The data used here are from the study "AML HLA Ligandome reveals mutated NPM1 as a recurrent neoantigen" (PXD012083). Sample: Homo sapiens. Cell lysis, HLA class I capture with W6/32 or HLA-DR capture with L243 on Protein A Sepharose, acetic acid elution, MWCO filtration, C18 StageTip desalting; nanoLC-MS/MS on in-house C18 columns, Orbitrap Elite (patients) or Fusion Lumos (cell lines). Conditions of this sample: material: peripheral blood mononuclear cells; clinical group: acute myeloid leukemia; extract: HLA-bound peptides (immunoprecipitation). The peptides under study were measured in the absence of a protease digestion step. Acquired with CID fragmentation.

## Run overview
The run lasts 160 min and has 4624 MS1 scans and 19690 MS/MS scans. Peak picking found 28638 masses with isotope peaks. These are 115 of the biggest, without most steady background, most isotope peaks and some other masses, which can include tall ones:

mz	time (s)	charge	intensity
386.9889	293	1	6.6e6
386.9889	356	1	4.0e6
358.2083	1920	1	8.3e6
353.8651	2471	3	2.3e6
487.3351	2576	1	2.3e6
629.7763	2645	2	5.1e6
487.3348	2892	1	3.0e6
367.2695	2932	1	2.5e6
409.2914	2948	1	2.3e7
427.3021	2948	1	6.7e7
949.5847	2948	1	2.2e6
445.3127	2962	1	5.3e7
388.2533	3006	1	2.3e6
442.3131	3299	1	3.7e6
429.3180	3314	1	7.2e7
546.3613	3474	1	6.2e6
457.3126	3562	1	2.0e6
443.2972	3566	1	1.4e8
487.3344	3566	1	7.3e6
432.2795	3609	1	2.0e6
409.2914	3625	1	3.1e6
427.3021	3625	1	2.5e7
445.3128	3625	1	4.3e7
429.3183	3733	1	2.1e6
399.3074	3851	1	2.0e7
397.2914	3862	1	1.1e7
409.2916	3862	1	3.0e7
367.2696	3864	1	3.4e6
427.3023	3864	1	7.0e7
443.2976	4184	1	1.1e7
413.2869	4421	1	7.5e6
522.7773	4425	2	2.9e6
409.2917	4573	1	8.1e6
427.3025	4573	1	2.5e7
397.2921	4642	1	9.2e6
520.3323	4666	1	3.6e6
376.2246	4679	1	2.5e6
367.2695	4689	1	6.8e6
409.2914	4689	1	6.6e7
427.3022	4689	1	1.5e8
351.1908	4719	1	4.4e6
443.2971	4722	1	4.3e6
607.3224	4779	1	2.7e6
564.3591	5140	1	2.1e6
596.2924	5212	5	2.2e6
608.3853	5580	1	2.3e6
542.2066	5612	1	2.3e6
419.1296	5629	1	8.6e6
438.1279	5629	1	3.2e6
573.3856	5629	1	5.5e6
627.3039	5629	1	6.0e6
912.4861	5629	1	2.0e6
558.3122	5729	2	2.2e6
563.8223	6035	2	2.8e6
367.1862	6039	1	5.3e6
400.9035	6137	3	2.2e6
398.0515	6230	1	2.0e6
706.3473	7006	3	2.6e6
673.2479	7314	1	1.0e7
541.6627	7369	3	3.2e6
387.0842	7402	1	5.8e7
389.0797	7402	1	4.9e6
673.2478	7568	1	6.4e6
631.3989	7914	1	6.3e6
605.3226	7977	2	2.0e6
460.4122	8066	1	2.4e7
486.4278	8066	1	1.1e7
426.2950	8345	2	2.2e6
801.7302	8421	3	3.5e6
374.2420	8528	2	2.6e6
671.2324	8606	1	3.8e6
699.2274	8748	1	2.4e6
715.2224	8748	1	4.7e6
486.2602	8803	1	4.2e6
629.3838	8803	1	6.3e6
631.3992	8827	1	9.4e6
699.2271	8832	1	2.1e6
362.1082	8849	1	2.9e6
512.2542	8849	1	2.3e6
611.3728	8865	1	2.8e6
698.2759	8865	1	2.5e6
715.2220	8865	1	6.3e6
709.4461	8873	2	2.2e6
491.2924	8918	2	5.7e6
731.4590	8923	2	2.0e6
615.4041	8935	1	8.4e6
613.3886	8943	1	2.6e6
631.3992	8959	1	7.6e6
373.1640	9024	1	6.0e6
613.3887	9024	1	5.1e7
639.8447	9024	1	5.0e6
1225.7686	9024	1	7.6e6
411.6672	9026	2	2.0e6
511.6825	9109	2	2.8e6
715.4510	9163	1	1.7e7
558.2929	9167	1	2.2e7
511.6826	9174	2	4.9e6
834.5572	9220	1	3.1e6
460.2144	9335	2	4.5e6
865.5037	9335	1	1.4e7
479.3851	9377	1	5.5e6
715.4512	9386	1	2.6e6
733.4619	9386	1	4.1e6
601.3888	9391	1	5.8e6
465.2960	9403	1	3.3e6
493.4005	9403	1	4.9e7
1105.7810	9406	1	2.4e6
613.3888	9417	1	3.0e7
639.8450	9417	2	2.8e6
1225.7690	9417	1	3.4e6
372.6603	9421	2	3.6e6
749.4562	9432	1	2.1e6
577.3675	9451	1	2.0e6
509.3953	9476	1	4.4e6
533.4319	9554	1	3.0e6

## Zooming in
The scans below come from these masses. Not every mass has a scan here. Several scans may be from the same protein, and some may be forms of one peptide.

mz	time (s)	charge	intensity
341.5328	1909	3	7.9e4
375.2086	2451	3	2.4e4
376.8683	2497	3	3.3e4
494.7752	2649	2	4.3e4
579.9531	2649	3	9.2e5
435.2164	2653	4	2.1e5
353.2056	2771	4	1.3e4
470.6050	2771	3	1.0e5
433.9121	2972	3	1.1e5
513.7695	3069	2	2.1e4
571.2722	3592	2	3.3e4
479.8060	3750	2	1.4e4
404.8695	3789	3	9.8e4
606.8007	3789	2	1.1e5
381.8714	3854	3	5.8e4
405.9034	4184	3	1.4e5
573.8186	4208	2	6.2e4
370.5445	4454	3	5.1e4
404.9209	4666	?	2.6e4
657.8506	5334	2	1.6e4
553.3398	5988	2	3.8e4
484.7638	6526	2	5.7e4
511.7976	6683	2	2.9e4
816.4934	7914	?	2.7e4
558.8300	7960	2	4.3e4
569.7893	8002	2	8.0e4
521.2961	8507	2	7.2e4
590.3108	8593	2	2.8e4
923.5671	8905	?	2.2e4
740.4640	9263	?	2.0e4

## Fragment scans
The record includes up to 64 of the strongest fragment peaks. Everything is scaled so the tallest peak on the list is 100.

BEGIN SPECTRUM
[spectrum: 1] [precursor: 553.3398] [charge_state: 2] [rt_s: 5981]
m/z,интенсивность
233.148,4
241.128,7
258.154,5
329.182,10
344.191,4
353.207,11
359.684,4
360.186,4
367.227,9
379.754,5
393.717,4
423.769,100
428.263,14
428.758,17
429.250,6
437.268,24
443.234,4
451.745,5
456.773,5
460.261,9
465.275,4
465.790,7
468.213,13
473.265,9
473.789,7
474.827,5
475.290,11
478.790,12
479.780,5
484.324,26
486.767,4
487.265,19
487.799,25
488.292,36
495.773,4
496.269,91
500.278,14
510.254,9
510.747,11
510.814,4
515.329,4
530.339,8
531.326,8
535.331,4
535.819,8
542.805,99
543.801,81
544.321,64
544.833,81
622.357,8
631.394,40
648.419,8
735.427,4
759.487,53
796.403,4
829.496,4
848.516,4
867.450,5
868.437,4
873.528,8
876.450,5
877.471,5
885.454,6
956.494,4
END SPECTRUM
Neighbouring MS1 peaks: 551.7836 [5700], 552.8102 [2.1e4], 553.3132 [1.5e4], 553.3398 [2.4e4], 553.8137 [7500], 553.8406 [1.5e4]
Labelled peaks: y2 +TL = 233.15 | y4 +KN = 475.29 | y5 +F = 622.36 | y6 +L = 735.43 | y7 +I = 848.52 | b2 +TR = 258.15 | b4 +IL = 484.32 | b5 +F = 631.39 | b6 +K = 759.49 | b7 +N = 873.53 | b7++ = 437.27 | b8++ +T = 487.80 | y3-H2O = 329.18 | b2-NH3 = 241.13 | b7-H2O++ = 428.26 | b7-NH3++ = 428.76 | b8-H2O++ = 478.79 | precursor-NH3++ = 544.83 | KNT internal = 344.19
First choice: TRILFKNTL
Chance of being right: 99%
From: Sorting nexin-14 (SNX14, Q9Y5W7)

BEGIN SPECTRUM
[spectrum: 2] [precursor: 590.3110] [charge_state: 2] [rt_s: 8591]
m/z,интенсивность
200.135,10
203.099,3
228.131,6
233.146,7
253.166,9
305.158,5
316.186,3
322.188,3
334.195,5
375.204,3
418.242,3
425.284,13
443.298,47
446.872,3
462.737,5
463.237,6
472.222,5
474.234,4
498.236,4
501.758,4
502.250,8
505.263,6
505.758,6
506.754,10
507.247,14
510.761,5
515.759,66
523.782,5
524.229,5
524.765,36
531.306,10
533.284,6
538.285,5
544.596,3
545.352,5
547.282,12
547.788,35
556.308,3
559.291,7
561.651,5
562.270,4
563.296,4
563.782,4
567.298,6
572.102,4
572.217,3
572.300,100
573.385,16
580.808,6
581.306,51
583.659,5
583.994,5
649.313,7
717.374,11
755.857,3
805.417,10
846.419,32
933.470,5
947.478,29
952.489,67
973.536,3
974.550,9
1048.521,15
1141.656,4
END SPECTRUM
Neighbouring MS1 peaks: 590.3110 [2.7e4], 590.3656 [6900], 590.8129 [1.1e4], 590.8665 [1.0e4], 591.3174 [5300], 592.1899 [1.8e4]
Labelled peaks: y2 +TI = 233.15 | y3 +T = 334.20 | y4 +E = 463.24 | y5 +W = 649.31 | y6 +R = 805.42 | y7 +F = 952.49 | y8++ +I = 533.28 | b2 +NI = 228.13 | b3 +F = 375.20 | b4 +R = 531.31 | b5 +W = 717.37 | b6 +E = 846.42 | b7 +T = 947.48 | b7++ = 474.23 | b8 +T = 1048.52 | b8++ = 524.77 | y3-H2O = 316.19 | b8-H2O++ = 515.76 | a2 = 200.14 | precursor-H2O++ = 581.31
First choice: NIFRWETTI
Chance of being right: 99%
From: Protein Aster-A (GRAMD1A, Q96CP6) (or a close relative)

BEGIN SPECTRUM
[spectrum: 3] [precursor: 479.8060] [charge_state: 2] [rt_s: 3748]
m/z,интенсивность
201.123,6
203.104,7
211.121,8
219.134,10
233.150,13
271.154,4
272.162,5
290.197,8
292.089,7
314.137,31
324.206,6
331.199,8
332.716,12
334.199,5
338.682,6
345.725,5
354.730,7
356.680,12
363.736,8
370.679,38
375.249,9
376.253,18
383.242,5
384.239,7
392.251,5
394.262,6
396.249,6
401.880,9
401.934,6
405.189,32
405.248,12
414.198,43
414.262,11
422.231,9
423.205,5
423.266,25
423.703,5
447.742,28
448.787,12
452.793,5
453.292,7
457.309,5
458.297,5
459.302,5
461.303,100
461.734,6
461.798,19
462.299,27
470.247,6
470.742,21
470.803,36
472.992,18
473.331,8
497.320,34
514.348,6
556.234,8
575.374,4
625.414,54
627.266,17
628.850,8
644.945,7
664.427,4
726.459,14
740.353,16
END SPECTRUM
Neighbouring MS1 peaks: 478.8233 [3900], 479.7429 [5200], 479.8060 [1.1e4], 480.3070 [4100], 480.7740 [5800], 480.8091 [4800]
Labelled peaks: y2 +TL = 233.15 | y3 +T = 334.20 | y4 +K = 462.30 | y5 +I = 575.37 | b2 +NR = 271.15 | b3 +I = 384.24 | b4 +I = 497.32 | b5 +K = 625.41 | b6 +T = 726.46 | b6++ = 363.74 | b7++ +T = 414.26 | b6-H2O++ = 354.73 | b7-H2O++ = 405.25 | precursor-H2O++ = 470.80 | KTT internal = 331.20
First choice: NRIIKTTL
Chance of being right: 99%
From: Tissue factor pathway inhibitor (TFPI, P10646)

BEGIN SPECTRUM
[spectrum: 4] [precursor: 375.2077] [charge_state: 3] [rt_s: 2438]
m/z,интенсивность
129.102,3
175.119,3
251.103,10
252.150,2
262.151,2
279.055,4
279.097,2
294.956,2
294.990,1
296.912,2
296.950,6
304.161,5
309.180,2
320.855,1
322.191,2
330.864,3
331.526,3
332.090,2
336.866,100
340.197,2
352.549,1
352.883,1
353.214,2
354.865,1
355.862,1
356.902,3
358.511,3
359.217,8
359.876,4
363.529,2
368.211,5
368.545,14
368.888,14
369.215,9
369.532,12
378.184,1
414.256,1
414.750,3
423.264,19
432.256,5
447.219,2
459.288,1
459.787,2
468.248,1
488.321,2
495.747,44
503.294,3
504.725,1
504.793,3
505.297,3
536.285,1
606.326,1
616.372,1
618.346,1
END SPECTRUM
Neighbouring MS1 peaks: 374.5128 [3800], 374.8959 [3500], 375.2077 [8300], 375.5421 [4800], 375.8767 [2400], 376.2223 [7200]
Labelled peaks: y1 +R = 175.12 | y2 +E = 304.16 | y3 +K = 432.26 | y4 +A = 503.29 | y4++ = 252.15 | y5 +I = 616.37 | y6++ +T = 359.22 | y7++ +K = 423.26 | y8++ +Y = 504.79 | y8+++ = 336.87 | b2 +DY = 279.10 | y7-H2O++ = 414.26 | y7-NH3++ = 414.75 | a2 = 251.10 | precursor-NH3+++ = 369.53 | y8++ 13C = 505.30
First choice: DYKTIAKER
Chance of being right: 99%
From: Endophilin-B1 (SH3GLB1, Q9Y371)

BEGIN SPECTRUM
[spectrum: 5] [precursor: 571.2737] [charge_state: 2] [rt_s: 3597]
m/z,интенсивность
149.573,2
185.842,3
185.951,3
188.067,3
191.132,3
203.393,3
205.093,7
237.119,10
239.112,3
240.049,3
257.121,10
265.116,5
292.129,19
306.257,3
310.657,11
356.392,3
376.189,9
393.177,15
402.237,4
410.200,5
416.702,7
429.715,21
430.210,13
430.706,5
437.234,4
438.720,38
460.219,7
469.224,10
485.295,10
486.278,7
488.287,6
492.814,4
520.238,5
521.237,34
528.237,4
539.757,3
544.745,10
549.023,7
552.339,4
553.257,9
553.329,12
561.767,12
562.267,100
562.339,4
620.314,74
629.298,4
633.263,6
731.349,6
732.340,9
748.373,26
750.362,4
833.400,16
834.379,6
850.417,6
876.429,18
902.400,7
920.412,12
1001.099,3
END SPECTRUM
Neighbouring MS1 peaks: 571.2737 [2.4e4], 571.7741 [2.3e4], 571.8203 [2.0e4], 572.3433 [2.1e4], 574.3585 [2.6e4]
Labelled peaks: y1 +W = 205.09 | y2 +S = 292.13 | y3 +T = 393.18 | y5 +HV = 629.30 | b2 +QQ = 257.12 | b7 = 850.42 | b8++ +S = 469.22 | b2-H2O = 239.11 | b5-NH3 = 633.26 | b6-H2O = 731.35 | b6-NH3 = 732.34 | b7-NH3 = 833.40 | b7-H2O++ = 416.70 | b8-NH3 = 920.41 | b8-H2O++ = 460.22 | precursor-H2O++ = 562.27
First choice: QQQQHVTSW
Chance of being right: 98%
From: Vascular endothelial zinc finger 1 (VEZF1, Q14119)

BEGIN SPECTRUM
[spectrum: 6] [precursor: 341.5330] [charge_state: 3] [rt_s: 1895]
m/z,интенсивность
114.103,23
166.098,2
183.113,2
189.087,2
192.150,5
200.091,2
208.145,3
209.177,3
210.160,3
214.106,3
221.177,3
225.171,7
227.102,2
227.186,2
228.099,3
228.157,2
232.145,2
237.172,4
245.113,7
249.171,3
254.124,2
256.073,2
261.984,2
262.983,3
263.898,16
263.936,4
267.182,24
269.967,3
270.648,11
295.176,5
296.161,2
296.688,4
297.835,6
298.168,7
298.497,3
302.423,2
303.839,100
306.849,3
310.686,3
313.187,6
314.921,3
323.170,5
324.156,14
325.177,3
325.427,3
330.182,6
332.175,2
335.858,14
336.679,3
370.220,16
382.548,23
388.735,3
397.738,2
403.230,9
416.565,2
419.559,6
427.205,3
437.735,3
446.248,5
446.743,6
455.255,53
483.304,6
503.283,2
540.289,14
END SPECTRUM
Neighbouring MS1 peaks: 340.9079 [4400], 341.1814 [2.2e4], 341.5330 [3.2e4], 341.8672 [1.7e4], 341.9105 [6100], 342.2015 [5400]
Labelled peaks: y3 +RDL = 403.23 | y4 +H = 540.29 | y4++ = 270.65 | b3 +RNV = 370.22 | b4 +L = 483.30 | b5++ +H = 310.69 | b6++ +R = 388.74 | b7++ +D = 446.25 | b2-NH3 = 254.12 | b7-NH3++ = 437.74 | precursor-NH3+++ = 335.86
First choice: RNVLHRDL
Chance of being right: 45%
Alternative assignments: NRVIHRDL (40%)

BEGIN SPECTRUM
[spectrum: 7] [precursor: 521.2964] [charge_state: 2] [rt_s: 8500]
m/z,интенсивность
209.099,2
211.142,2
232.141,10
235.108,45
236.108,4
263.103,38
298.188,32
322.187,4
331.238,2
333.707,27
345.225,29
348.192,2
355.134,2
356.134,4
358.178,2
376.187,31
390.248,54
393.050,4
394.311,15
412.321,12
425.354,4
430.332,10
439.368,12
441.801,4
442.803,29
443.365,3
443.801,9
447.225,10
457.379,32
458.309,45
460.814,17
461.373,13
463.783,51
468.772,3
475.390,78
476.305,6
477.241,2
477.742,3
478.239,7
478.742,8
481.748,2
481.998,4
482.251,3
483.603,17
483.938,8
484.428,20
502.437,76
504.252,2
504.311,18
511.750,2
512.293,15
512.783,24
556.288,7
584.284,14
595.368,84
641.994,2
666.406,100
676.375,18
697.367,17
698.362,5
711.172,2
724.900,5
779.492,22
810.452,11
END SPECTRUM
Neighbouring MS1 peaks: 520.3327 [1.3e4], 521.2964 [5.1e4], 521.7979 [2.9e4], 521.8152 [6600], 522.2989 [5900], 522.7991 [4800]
Labelled peaks: y2 +GR = 232.14 | y3 +L = 345.23 | y4 +L = 458.31 | y5 +H = 595.37 | y5++ = 298.19 | y6 +A = 666.41 | y6++ = 333.71 | y7 +I = 779.49 | y7++ = 390.25 | y8++ +F = 463.78 | b2 +DF = 263.10 | b3 +I = 376.19 | b4 +A = 447.23 | b5 +H = 584.28 | b6 +L = 697.37 | b7 +L = 810.45 | b3-H2O = 358.18 | a2 = 235.11 | a3 = 348.19 | a5 = 556.29 | precursor-H2O++ = 512.29 | precursor-NH3++ = 512.78 | IAH internal = 322.19
First choice: DFIAHLLGR
Chance of being right: 99%
From: Gametogenetin-binding protein 2 (GGNBP2, Q9H3C7)

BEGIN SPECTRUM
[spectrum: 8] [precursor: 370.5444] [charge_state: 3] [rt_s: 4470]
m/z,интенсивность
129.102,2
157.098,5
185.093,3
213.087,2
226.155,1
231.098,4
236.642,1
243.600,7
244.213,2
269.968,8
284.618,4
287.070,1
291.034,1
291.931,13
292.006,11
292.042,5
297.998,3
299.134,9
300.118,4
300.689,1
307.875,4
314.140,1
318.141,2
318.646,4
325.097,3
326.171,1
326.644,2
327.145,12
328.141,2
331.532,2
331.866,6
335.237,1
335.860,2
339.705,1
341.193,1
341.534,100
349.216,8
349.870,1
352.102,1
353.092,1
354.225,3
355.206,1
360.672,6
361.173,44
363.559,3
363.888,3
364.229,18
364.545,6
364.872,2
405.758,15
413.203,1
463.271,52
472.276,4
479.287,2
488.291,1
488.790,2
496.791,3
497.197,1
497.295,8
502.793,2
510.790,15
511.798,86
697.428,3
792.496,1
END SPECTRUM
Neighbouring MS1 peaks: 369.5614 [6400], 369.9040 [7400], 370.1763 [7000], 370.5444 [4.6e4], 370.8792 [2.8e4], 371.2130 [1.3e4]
Labelled peaks: y2 +PD = 231.10 | y4 +LK = 472.28 | y4++ = 236.64 | y5++ +K = 300.69 | y6 +P = 697.43 | y6++ = 349.22 | y7++ +L = 405.76 | y8++ +D = 463.27 | y9++ +P = 511.80 | y9+++ = 341.53 | b2 +SP = 185.09 | b3 +D = 300.12 | b4 +L = 413.20 | y2-H2O = 213.09 | y7-H2O = 792.50 | y9-H2O++ = 502.79 | a2 = 157.10 | precursor-H2O+++ = 364.55 | precursor-NH3+++ = 364.87 | PDL internal = 326.17
First choice: SPDLPKLKPD
Chance of being right: 99%
From: Albumin (ALB, P02769, Bos taurus), a common contaminant

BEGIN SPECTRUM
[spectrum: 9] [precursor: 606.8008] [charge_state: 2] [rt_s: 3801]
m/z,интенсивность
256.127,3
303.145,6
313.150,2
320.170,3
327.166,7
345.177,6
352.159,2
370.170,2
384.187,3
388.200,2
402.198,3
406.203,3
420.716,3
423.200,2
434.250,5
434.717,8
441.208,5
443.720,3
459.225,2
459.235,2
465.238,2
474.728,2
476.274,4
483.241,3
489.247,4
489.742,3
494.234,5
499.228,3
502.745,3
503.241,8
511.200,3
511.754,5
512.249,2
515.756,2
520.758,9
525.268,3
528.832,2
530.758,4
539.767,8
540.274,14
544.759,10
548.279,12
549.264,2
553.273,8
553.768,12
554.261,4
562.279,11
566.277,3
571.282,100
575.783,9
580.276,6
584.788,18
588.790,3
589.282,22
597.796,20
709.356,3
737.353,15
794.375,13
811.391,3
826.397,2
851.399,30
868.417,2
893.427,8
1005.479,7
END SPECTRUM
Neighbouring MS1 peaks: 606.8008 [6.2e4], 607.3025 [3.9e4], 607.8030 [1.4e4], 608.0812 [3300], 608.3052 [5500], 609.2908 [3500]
Labelled peaks: y4 = 345.18 | y5 +G = 402.20 | y6 +G = 459.23 | y9 +RMF = 893.43 | y10++ +R = 525.27 | b2 +YR = 320.17 | b3 +R = 476.27 | b6 +MFG = 811.39 | b6++ = 406.20 | b7 +G = 868.42 | b7++ = 434.72 | b8++ +P = 483.24 | b9++ +G = 511.75 | b10++ +T = 562.28 | y4-H2O = 327.17 | y5-H2O = 384.19 | y6-H2O = 441.21 | b2-NH3 = 303.15 | b5-NH3 = 737.35 | b6-NH3 = 794.38 | b7-NH3 = 851.40 | b8-NH3++ = 474.73 | b9-NH3 = 1005.48 | b9-H2O++ = 502.75 | b9-NH3++ = 503.24 | b10-H2O++ = 553.27 | b10-NH3++ = 553.77 | precursor-H2O++ = 597.80 | PGT internal = 256.13 | GPGT internal = 313.15
First choice: YRRMFGGPGTA
Chance of being right: 99%
From: Vimentin (VIM, P08670)

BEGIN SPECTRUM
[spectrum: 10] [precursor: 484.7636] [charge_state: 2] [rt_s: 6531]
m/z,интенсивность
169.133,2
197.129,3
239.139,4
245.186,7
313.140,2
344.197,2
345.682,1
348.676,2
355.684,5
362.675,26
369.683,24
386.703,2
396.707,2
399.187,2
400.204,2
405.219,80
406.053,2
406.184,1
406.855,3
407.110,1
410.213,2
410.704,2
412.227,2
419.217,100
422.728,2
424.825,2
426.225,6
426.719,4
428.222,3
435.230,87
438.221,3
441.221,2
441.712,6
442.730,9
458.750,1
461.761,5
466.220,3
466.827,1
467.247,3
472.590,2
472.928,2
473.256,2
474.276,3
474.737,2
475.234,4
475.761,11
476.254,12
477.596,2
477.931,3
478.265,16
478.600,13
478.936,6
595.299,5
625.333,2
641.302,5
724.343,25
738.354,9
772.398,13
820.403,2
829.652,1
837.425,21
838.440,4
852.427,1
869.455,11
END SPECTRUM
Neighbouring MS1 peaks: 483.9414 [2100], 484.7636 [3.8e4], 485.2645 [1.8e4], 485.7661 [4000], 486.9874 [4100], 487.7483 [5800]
Labelled peaks: y2 +IL = 245.19 | y5 +NHE = 625.33 | y6 +F = 772.40 | y6++ = 386.70 | y7 +P = 869.46 | y7++ = 435.23 | b2 +VP = 197.13 | b3 +F = 344.20 | b5 +NH = 595.30 | b6 +E = 724.34 | b6++ = 362.68 | b7 +I = 837.43 | b7++ = 419.22 | y7-NH3 = 852.43 | y7-H2O++ = 426.23 | y7-NH3++ = 426.72 | b7-NH3 = 820.40 | b7-H2O++ = 410.21 | b7-NH3++ = 410.70 | a2 = 169.13 | precursor-H2O++ = 475.76 | precursor-NH3++ = 476.25 | PFNHEI internal = 738.35
First choice: VPFNHEIL
Chance of being right: 99%
From: COP9 signalosome complex subunit 6 (COPS6, Q7L5N1)

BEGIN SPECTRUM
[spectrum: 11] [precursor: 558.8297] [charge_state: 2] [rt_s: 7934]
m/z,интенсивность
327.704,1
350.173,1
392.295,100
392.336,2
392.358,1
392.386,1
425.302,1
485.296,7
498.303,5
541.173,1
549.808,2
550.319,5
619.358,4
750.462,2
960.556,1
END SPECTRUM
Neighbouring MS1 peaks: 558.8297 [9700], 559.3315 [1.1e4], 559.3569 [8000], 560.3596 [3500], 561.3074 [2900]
Labelled peaks: y3 +PSF = 350.17 | y5 +RL = 619.36 | y8 +LLD = 960.56 | b4 = 498.30 | b5++ +R = 327.70 | b6-NH3 = 750.46 | precursor-NH3++ = 550.32
First choice: RLLDRLPSF
Chance of being right: 90%
From: Conserved oligomeric Golgi complex subunit 8 (COG8, Q96MW5)

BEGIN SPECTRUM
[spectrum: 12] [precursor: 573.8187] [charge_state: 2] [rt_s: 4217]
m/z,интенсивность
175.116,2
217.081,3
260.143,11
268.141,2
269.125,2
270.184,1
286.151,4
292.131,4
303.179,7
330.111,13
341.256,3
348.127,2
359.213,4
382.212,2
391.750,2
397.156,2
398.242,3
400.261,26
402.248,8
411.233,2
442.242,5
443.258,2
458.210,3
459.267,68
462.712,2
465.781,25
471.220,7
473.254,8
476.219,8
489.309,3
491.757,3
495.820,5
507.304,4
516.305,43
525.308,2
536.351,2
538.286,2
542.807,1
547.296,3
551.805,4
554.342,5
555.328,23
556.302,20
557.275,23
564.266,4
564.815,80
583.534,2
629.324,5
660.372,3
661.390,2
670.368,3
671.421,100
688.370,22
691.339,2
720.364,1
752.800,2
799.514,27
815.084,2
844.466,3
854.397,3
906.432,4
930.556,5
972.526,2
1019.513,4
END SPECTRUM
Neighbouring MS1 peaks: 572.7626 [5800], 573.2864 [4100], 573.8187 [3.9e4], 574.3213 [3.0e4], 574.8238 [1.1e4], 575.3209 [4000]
Labelled peaks: y1 +R = 175.12 | y2 +Q = 303.18 | y3 +V = 402.25 | y4 +G = 459.27 | y6 +VL = 671.42 | y7 +K = 799.51 | y7++ = 400.26 | y8 +M = 930.56 | y8++ = 465.78 | y9++ +T = 516.31 | b2 +DT = 217.08 | b3 +M = 348.13 | b4 +K = 476.22 | b6 +VL = 688.37 | b8 +GV = 844.47 | b9 +Q = 972.53 | y2-NH3 = 286.15 | y4-NH3 = 442.24 | y5-NH3 = 555.33 | y7-NH3++ = 391.75 | y9-H2O++ = 507.30 | b3-H2O = 330.11 | b4-H2O = 458.21 | b5-H2O = 557.28 | b6-H2O = 670.37 | a6 = 660.37 | precursor-H2O++ = 564.82 | MK internal = 260.14 | VLG internal = 270.18 | KVL internal = 341.26 | MKV internal = 359.21 | LGVQ internal = 398.24
First choice: DTMKVLGVQR
Chance of being right: 99%
From: Exocyst complex component 4 (EXOC4, Q96A65)

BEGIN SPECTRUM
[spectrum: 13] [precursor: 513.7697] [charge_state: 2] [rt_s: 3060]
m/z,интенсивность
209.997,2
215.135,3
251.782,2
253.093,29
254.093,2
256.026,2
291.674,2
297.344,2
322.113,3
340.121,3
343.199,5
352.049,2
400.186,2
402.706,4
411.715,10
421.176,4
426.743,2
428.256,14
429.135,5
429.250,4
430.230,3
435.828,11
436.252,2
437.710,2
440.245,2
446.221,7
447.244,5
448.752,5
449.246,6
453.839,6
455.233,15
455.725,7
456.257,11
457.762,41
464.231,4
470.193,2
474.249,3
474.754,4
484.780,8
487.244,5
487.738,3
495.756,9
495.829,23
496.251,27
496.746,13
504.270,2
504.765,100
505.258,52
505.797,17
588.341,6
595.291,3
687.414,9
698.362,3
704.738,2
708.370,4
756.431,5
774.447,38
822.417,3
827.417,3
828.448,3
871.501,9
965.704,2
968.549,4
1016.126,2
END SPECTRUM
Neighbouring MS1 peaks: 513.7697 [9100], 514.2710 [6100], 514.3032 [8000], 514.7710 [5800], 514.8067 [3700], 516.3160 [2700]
Labelled peaks: y5 = 588.34 | y6 +V = 687.41 | y7 +S = 774.45 | y8++ +H = 456.26 | b2 +DH = 253.09 | b3 +S = 340.12 | b5 +VR = 595.29 | b6 +I = 708.37 | b7 +N = 822.42 | b7++ = 411.72 | b8++ +S = 455.23 | y7-H2O = 756.43 | y8-H2O++ = 447.24 | b3-H2O = 322.11 | b4-H2O = 421.18 | b7-H2O++ = 402.71 | b8-H2O++ = 446.22 | precursor-H2O++ = 504.77 | precursor-NH3++ = 505.26
First choice: DHSVRINSV
Chance of being right: 99%
From: Mast/stem cell growth factor receptor Kit (KIT, P10721)

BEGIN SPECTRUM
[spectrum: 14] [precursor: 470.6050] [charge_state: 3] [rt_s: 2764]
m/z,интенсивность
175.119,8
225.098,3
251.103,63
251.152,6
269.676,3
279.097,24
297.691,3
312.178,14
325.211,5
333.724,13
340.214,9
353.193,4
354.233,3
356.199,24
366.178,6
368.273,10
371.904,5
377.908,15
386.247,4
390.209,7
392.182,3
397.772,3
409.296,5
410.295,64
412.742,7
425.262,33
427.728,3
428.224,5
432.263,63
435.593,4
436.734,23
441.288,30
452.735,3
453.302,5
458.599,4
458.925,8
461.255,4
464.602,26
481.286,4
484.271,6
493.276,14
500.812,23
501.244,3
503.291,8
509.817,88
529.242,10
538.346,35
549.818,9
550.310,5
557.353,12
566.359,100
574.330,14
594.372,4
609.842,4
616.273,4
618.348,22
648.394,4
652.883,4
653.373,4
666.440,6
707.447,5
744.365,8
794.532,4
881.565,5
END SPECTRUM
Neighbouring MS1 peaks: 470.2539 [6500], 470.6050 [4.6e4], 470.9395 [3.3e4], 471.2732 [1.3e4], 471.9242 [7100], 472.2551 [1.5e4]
Labelled peaks: y1 +R = 175.12 | y2 +H = 312.18 | y3 +I = 425.26 | y4 +L = 538.35 | y4++ = 269.68 | y5 +K = 666.44 | y5++ = 333.72 | y6 +K = 794.53 | y6++ = 397.77 | y7 +S = 881.57 | y7++ = 441.29 | y8++ +H = 509.82 | y8+++ = 340.21 | y9++ +I = 566.36 | y9+++ = 377.91 | y10+++ +Y = 432.26 | b2 +DY = 279.10 | b3 +I = 392.18 | b4 +H = 529.24 | b5 +S = 616.27 | b6 +K = 744.37 | b7++ +K = 436.73 | b8++ +L = 493.28 | b9++ +I = 549.82 | b10++ +H = 618.35 | y5-NH3++ = 325.21 | y8-H2O++ = 500.81 | y9-H2O++ = 557.35 | b7-H2O++ = 427.73 | b7-NH3++ = 428.22 | b8-H2O++ = 484.27 | a2 = 251.10 | a4 = 501.24 | precursor-H2O+++ = 464.60 | HS internal = 225.10 | IH internal = 251.15 | HSK internal = 353.19 | HSKK internal = 481.29
First choice: DYIHSKKLIHR
Chance of being right: 99%
From: Interferon-induced, double-stranded RNA-activated protein kinase (EIF2AK2, P19525)

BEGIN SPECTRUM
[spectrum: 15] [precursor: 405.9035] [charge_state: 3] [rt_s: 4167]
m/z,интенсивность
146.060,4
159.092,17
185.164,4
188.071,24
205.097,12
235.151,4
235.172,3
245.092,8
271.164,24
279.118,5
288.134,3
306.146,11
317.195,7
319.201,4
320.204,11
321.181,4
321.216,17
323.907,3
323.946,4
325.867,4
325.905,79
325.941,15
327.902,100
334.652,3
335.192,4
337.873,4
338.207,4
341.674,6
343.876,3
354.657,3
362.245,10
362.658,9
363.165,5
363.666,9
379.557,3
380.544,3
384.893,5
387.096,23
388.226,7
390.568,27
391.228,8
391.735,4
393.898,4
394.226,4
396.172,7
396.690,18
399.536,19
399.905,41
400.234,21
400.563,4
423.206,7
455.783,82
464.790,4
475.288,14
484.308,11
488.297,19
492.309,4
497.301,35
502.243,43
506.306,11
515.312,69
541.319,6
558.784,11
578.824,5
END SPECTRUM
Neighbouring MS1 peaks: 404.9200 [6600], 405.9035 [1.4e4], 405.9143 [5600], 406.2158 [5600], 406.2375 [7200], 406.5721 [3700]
Labelled peaks: y1 +W = 205.10 | y2 +T = 306.15 | b4 = 541.32 | b4++ = 271.16 | b5++ +Q = 335.19 | b6++ +I = 391.74 | b7++ +K = 455.78 | b8++ +T = 506.31 | y2-H2O = 288.13 | b8-H2O++ = 497.30 | imm. W = 159.09
First choice: RLRDQIKTW
Chance of being right: 99%
From: CCR4-NOT transcription complex subunit 3 (CNOT3, O75175)

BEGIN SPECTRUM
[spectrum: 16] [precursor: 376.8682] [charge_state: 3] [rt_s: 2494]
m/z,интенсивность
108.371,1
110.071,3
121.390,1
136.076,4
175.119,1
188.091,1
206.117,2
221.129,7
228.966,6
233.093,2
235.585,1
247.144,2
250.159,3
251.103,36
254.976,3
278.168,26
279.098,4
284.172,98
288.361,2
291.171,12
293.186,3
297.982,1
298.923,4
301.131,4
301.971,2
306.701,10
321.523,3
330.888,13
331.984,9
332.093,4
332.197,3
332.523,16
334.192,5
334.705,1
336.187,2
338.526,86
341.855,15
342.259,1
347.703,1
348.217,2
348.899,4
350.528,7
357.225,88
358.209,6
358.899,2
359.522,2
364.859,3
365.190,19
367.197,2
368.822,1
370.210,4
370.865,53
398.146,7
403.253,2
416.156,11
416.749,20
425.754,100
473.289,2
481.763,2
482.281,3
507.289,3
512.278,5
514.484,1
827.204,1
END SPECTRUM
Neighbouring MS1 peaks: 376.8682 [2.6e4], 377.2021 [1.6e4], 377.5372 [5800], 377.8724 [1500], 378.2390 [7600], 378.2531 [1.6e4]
Labelled peaks: y1 +R = 175.12 | y4++ +PRA = 250.16 | y5++ +L = 306.70 | y6++ +T = 357.23 | y7++ +H = 425.75 | y7+++ = 284.17 | y8++ +Y = 507.29 | y8+++ = 338.53 | b2 +DY = 279.10 | b3 +H = 416.16 | y4-NH3 = 482.28 | y6-H2O++ = 348.22 | y7-H2O++ = 416.75 | b3-H2O = 398.15 | a2 = 251.10 | precursor-H2O+++ = 370.87 | YH internal = 301.13 | imm. H = 110.07 | imm. Y = 136.08
First choice: DYHTLPRAR
Chance of being right: 99%
From: Probable phospholipid-transporting ATPase IIB (ATP9B, O43861)

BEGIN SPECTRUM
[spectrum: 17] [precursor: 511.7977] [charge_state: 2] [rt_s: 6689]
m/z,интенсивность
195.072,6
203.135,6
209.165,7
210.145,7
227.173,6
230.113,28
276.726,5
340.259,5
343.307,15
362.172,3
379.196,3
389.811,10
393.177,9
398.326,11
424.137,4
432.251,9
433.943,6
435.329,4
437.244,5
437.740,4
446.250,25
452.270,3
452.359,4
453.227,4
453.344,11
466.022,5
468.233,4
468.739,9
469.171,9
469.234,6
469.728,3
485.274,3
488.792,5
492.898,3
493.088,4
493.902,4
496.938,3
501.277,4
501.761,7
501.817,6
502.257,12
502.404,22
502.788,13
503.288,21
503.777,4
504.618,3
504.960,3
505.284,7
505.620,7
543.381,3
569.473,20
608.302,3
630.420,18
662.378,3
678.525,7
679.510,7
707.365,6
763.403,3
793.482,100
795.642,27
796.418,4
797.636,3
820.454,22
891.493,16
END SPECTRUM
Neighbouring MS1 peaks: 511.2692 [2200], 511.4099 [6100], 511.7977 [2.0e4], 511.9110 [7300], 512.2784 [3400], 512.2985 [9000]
Labelled peaks: y5 = 543.38 | y6 +S = 630.42 | y7 +Y = 793.48 | b2 +TQ = 230.11 | b3 +Y = 393.18 | b5 +SK = 608.30 | b6 +V = 707.37 | b7 +L = 820.45 | b8 +A = 891.49 | b8++ = 446.25 | y8-H2O++ = 452.27 | b8-H2O++ = 437.24 | b8-NH3++ = 437.74 | precursor-H2O++ = 502.79 | precursor-NH3++ = 503.29 | YSK internal = 379.20
First choice: TQYSKVLAL
Chance of being right: 99%
From: Transforming growth factor beta-1 proprotein (TGFB1, P01137)

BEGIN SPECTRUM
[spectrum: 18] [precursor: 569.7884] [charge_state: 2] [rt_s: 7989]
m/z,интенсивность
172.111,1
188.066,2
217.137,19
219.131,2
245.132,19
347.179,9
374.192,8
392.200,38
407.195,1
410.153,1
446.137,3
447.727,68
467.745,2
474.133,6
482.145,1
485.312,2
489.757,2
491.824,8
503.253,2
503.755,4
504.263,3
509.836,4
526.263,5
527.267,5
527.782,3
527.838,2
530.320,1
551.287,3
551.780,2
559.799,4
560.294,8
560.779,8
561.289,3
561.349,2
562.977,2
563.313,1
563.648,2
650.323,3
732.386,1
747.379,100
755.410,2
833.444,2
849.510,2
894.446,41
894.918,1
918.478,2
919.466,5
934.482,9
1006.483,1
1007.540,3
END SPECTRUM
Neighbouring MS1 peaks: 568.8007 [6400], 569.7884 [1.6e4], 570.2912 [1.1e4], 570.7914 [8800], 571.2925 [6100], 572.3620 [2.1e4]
Labelled peaks: y3 +TTW = 407.20 | y5 +SR = 650.32 | y6 +P = 747.38 | y6++ = 374.19 | y7 +F = 894.45 | y7++ = 447.73 | y8 +L = 1007.54 | b2 +ML = 245.13 | b3 +F = 392.20 | b6 +PSR = 732.39 | b8 +TT = 934.48 | b8++ = 467.75 | a2 = 217.14 | precursor-H2O++ = 560.78
First choice: MLFPSRTTW
Chance of being right: 99%
From: Mitogen-activated protein kinase kinase kinase kinase 1 (MAP4K1, Q92918)

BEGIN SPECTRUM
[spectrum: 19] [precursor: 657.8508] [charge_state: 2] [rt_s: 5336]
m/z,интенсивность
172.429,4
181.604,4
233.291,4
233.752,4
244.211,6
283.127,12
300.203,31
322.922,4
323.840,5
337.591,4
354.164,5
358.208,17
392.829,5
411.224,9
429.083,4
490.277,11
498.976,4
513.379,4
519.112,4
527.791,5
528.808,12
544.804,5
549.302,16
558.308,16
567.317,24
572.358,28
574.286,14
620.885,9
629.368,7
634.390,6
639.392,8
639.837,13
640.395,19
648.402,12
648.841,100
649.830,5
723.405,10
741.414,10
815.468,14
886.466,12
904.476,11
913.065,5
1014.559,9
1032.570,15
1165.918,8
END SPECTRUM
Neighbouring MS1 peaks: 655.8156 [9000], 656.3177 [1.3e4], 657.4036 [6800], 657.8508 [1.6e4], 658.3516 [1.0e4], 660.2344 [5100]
Labelled peaks: y2 +TY = 283.13 | y3 +K = 411.22 | y4 +Y = 574.29 | y6 +KI = 815.47 | y8++ +LQ = 528.81 | b6 = 741.41 | b7 +Y = 904.48 | b8 +K = 1032.57 | b9++ +T = 567.32 | b3-H2O = 354.16 | b6-H2O = 723.41 | b7-H2O = 886.47 | b8-H2O = 1014.56 | b9-H2O++ = 558.31 | precursor-H2O++ = 648.84
First choice: EELQKIYKTY
Chance of being right: 99%
From: Sorting nexin-14 (SNX14, Q9Y5W7)

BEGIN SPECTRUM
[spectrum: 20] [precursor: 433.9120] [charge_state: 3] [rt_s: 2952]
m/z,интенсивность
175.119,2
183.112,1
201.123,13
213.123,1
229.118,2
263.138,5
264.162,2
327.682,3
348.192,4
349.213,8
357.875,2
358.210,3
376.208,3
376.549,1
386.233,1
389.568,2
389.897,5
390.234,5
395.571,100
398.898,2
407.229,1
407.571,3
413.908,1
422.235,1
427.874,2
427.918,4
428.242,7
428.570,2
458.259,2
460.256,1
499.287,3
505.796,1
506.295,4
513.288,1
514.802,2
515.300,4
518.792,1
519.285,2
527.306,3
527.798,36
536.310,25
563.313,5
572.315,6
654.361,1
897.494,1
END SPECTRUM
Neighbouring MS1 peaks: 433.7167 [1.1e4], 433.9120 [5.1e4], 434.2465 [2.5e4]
Labelled peaks: y1 +R = 175.12 | y6++ = 386.23 | y9++ +GSR = 536.31 | y9+++ = 357.88 | y10+++ +L = 395.57 | b2 +DL = 229.12 | b10++ = 563.31 | y4-NH3 = 513.29 | y8-NH3++ = 499.29 | y9-H2O++ = 527.31 | y9-NH3++ = 527.80 | a2 = 201.12 | precursor-NH3+++ = 428.24 | y9+++ 13C = 358.21
First choice: DLGSRLQAQRR
Chance of being right: 70%
Alternative assignments: RDLGSRLQAQR (20%)
From: DDRGK domain-containing protein 1 (DDRGK1, Q96HY6), if the peptide is right

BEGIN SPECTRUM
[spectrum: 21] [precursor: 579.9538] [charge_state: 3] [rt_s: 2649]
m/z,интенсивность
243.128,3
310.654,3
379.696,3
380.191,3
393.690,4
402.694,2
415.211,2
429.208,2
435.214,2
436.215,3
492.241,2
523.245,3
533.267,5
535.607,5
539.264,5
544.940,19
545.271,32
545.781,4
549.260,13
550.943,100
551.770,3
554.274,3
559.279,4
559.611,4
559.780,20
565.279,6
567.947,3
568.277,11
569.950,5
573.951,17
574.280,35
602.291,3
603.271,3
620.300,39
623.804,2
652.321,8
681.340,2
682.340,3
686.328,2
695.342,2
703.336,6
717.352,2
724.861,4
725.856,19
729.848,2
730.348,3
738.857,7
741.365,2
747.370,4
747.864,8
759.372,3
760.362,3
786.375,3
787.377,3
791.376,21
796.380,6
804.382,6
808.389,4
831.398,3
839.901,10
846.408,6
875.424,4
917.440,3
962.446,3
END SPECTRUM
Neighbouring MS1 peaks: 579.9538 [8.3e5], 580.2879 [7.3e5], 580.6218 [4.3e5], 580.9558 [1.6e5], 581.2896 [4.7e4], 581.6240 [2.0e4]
Labelled peaks: y4 = 436.22 | y5 +S = 523.25 | y6 +P = 620.30 | y6++ = 310.65 | y13++ = 623.80 | y14++ +G = 652.32 | y15++ +F = 725.86 | y16++ +M = 791.38 | b3 +RMF = 435.21 | b4 +G = 492.24 | b5 +G = 549.26 | b7 +PG = 703.34 | b8 +T = 804.38 | b8++ = 402.69 | b9 +A = 875.42 | b10 +S = 962.45 | b11++ +R = 559.78 | b14++ +PSS = 695.34 | b15++ +S = 738.86 | y6-H2O = 602.29 | y6-NH3 = 603.27 | y7-NH3 = 759.37 | y7-H2O++ = 379.70 | y7-NH3++ = 380.19 | y8-NH3 = 846.41 | y9-NH3 = 917.44 | b8-H2O = 786.38 | b8-H2O++ = 393.69 | b9-H2O++ = 429.21 | b14-H2O++ = 686.33 | b15-H2O++ = 729.85 | b15-NH3++ = 730.35 | b16-NH3++ = 808.39 | precursor-H2O+++ = 573.95 | precursor-NH3+++ = 574.28
First choice: RMFGGPGTASRPSSSRS
Chance of being right: 99%
From: Vimentin (VIM, P08670)

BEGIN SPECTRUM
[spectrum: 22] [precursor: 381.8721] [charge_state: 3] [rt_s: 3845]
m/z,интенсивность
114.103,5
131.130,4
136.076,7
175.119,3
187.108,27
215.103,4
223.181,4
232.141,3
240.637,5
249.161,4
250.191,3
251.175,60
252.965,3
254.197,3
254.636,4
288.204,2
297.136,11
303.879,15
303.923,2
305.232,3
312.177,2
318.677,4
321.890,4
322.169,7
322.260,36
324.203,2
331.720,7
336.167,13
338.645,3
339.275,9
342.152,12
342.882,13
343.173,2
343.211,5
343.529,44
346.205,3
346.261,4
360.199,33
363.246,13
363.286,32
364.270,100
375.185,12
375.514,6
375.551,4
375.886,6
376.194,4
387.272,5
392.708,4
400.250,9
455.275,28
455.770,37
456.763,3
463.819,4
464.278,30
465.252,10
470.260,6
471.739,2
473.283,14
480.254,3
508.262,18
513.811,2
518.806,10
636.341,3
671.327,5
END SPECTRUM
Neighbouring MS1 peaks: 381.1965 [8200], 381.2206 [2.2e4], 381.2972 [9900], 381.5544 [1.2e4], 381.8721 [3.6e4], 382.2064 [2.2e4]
Labelled peaks: y1 +R = 175.12 | y2 +G = 232.14 | y3 +Q = 360.20 | y4 +L = 473.28 | y5 +Y = 636.34 | y5++ = 318.68 | y7++ +RH = 465.25 | y8+++ +V = 343.53 | b2 +DV = 215.10 | b4 +RH = 508.26 | b4++ = 254.64 | b5 +Y = 671.33 | b5++ = 336.17 | b6++ +L = 392.71 | y3-NH3 = 343.17 | y4-H2O = 455.28 | a2 = 187.11 | a3 = 343.21 | precursor-NH3+++ = 376.19 | imm. Y = 136.08
First choice: DVRHYLQGR
Chance of being right: 99%
From: Plectin (PLEC, Q15149)

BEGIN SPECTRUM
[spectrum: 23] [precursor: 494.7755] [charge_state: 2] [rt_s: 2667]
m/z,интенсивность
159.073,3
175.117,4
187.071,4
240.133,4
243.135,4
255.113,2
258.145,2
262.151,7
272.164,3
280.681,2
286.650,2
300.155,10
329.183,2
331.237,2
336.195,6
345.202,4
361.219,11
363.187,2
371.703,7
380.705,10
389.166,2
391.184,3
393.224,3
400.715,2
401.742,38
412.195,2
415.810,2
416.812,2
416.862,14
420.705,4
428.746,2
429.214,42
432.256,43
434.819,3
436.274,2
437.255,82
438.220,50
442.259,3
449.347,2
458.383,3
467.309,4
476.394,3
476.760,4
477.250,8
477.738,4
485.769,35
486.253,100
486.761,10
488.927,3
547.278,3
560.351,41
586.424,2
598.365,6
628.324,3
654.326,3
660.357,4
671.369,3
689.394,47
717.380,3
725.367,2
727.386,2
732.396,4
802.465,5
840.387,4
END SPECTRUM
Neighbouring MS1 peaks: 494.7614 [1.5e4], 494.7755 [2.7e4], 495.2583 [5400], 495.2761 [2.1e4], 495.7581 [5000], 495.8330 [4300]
Labelled peaks: y1 +R = 175.12 | y2 +S = 262.15 | y3 +V = 361.22 | y4 +A = 432.26 | y5 +K = 560.35 | y5++ = 280.68 | y6 +E = 689.39 | y6++ = 345.20 | y7 +I = 802.47 | y7++ = 401.74 | y8++ +A = 437.26 | b2 +DA = 187.07 | b3 +I = 300.16 | b6 +EKA = 628.32 | b7 +V = 727.39 | y6-H2O++ = 336.20 | y7-NH3++ = 393.22 | y8-NH3++ = 428.75 | a2 = 159.07 | a3 = 272.16 | precursor-H2O++ = 485.77 | precursor-NH3++ = 486.25 | EK-H2O internal = 240.13 | IE internal = 243.14 | EK internal = 258.15 | EKA internal = 329.18
First choice: DAIEKAVSR
Chance of being right: 99%
From: F-box only protein 11 (FBXO11, Q86XK2)

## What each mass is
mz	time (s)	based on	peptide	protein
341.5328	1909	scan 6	RNVLHRDL (only a guess)	-
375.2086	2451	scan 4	DYKTIAKER	SH3GLB1
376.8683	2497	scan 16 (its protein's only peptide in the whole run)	DYHTLPRAR	ATP9B (rests on one peptide)
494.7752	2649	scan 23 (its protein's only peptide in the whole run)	DAIEKAVSR	FBXO11 (rests on one peptide)
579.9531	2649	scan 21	RMFGGPGTASRPSSSRS	VIM
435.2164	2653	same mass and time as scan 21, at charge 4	RMFGGPGTASRPSSSRS	VIM
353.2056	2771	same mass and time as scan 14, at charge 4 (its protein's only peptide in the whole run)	DYIHSKKLIHR	EIF2AK2 (rests on one peptide)
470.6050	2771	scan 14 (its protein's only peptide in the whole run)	DYIHSKKLIHR	EIF2AK2 (rests on one peptide)
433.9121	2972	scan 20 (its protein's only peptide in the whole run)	DLGSRLQAQRR (uncertain)	DDRGK1, if the peptide is right (rests on one peptide)
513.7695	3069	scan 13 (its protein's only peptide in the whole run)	DHSVRINSV	KIT (rests on one peptide)
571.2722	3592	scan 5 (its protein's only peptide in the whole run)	QQQQHVTSW	VEZF1 (rests on one peptide)
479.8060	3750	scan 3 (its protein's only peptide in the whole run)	NRIIKTTL	TFPI (rests on one peptide)
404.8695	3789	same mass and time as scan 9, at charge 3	YRRMFGGPGTA	VIM
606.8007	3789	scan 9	YRRMFGGPGTA	VIM
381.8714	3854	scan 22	DVRHYLQGR	PLEC
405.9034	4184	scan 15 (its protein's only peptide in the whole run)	RLRDQIKTW	CNOT3 (rests on one peptide)
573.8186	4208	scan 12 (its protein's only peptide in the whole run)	DTMKVLGVQR	EXOC4 (rests on one peptide)
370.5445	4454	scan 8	SPDLPKLKPD	ALB of Bos taurus, a contaminant
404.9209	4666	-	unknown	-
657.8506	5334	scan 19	EELQKIYKTY	SNX14
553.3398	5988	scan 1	TRILFKNTL	SNX14
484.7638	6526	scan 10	VPFNHEIL	COPS6
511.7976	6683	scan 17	TQYSKVLAL	TGFB1
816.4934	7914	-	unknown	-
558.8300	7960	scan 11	RLLDRLPSF	COG8
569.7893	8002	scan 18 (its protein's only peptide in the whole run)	MLFPSRTTW	MAP4K1 (rests on one peptide)
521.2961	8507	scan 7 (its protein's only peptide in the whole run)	DFIAHLLGR	GGNBP2 (rests on one peptide)
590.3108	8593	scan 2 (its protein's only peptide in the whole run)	NIFRWETTI	GRAMD1A (or a close relative) (rests on one peptide)
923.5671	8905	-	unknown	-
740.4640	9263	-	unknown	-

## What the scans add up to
- Scans 1 and 19: 2 peptides of Sorting nexin-14 (SNX14, Q9Y5W7). These scans cover residues 391-400 and 815-823 of its 946 residues.
- Scans 9 and 21: 2 peptides of Vimentin (VIM, P08670). These scans cover residues 11-29 of its 466 residues.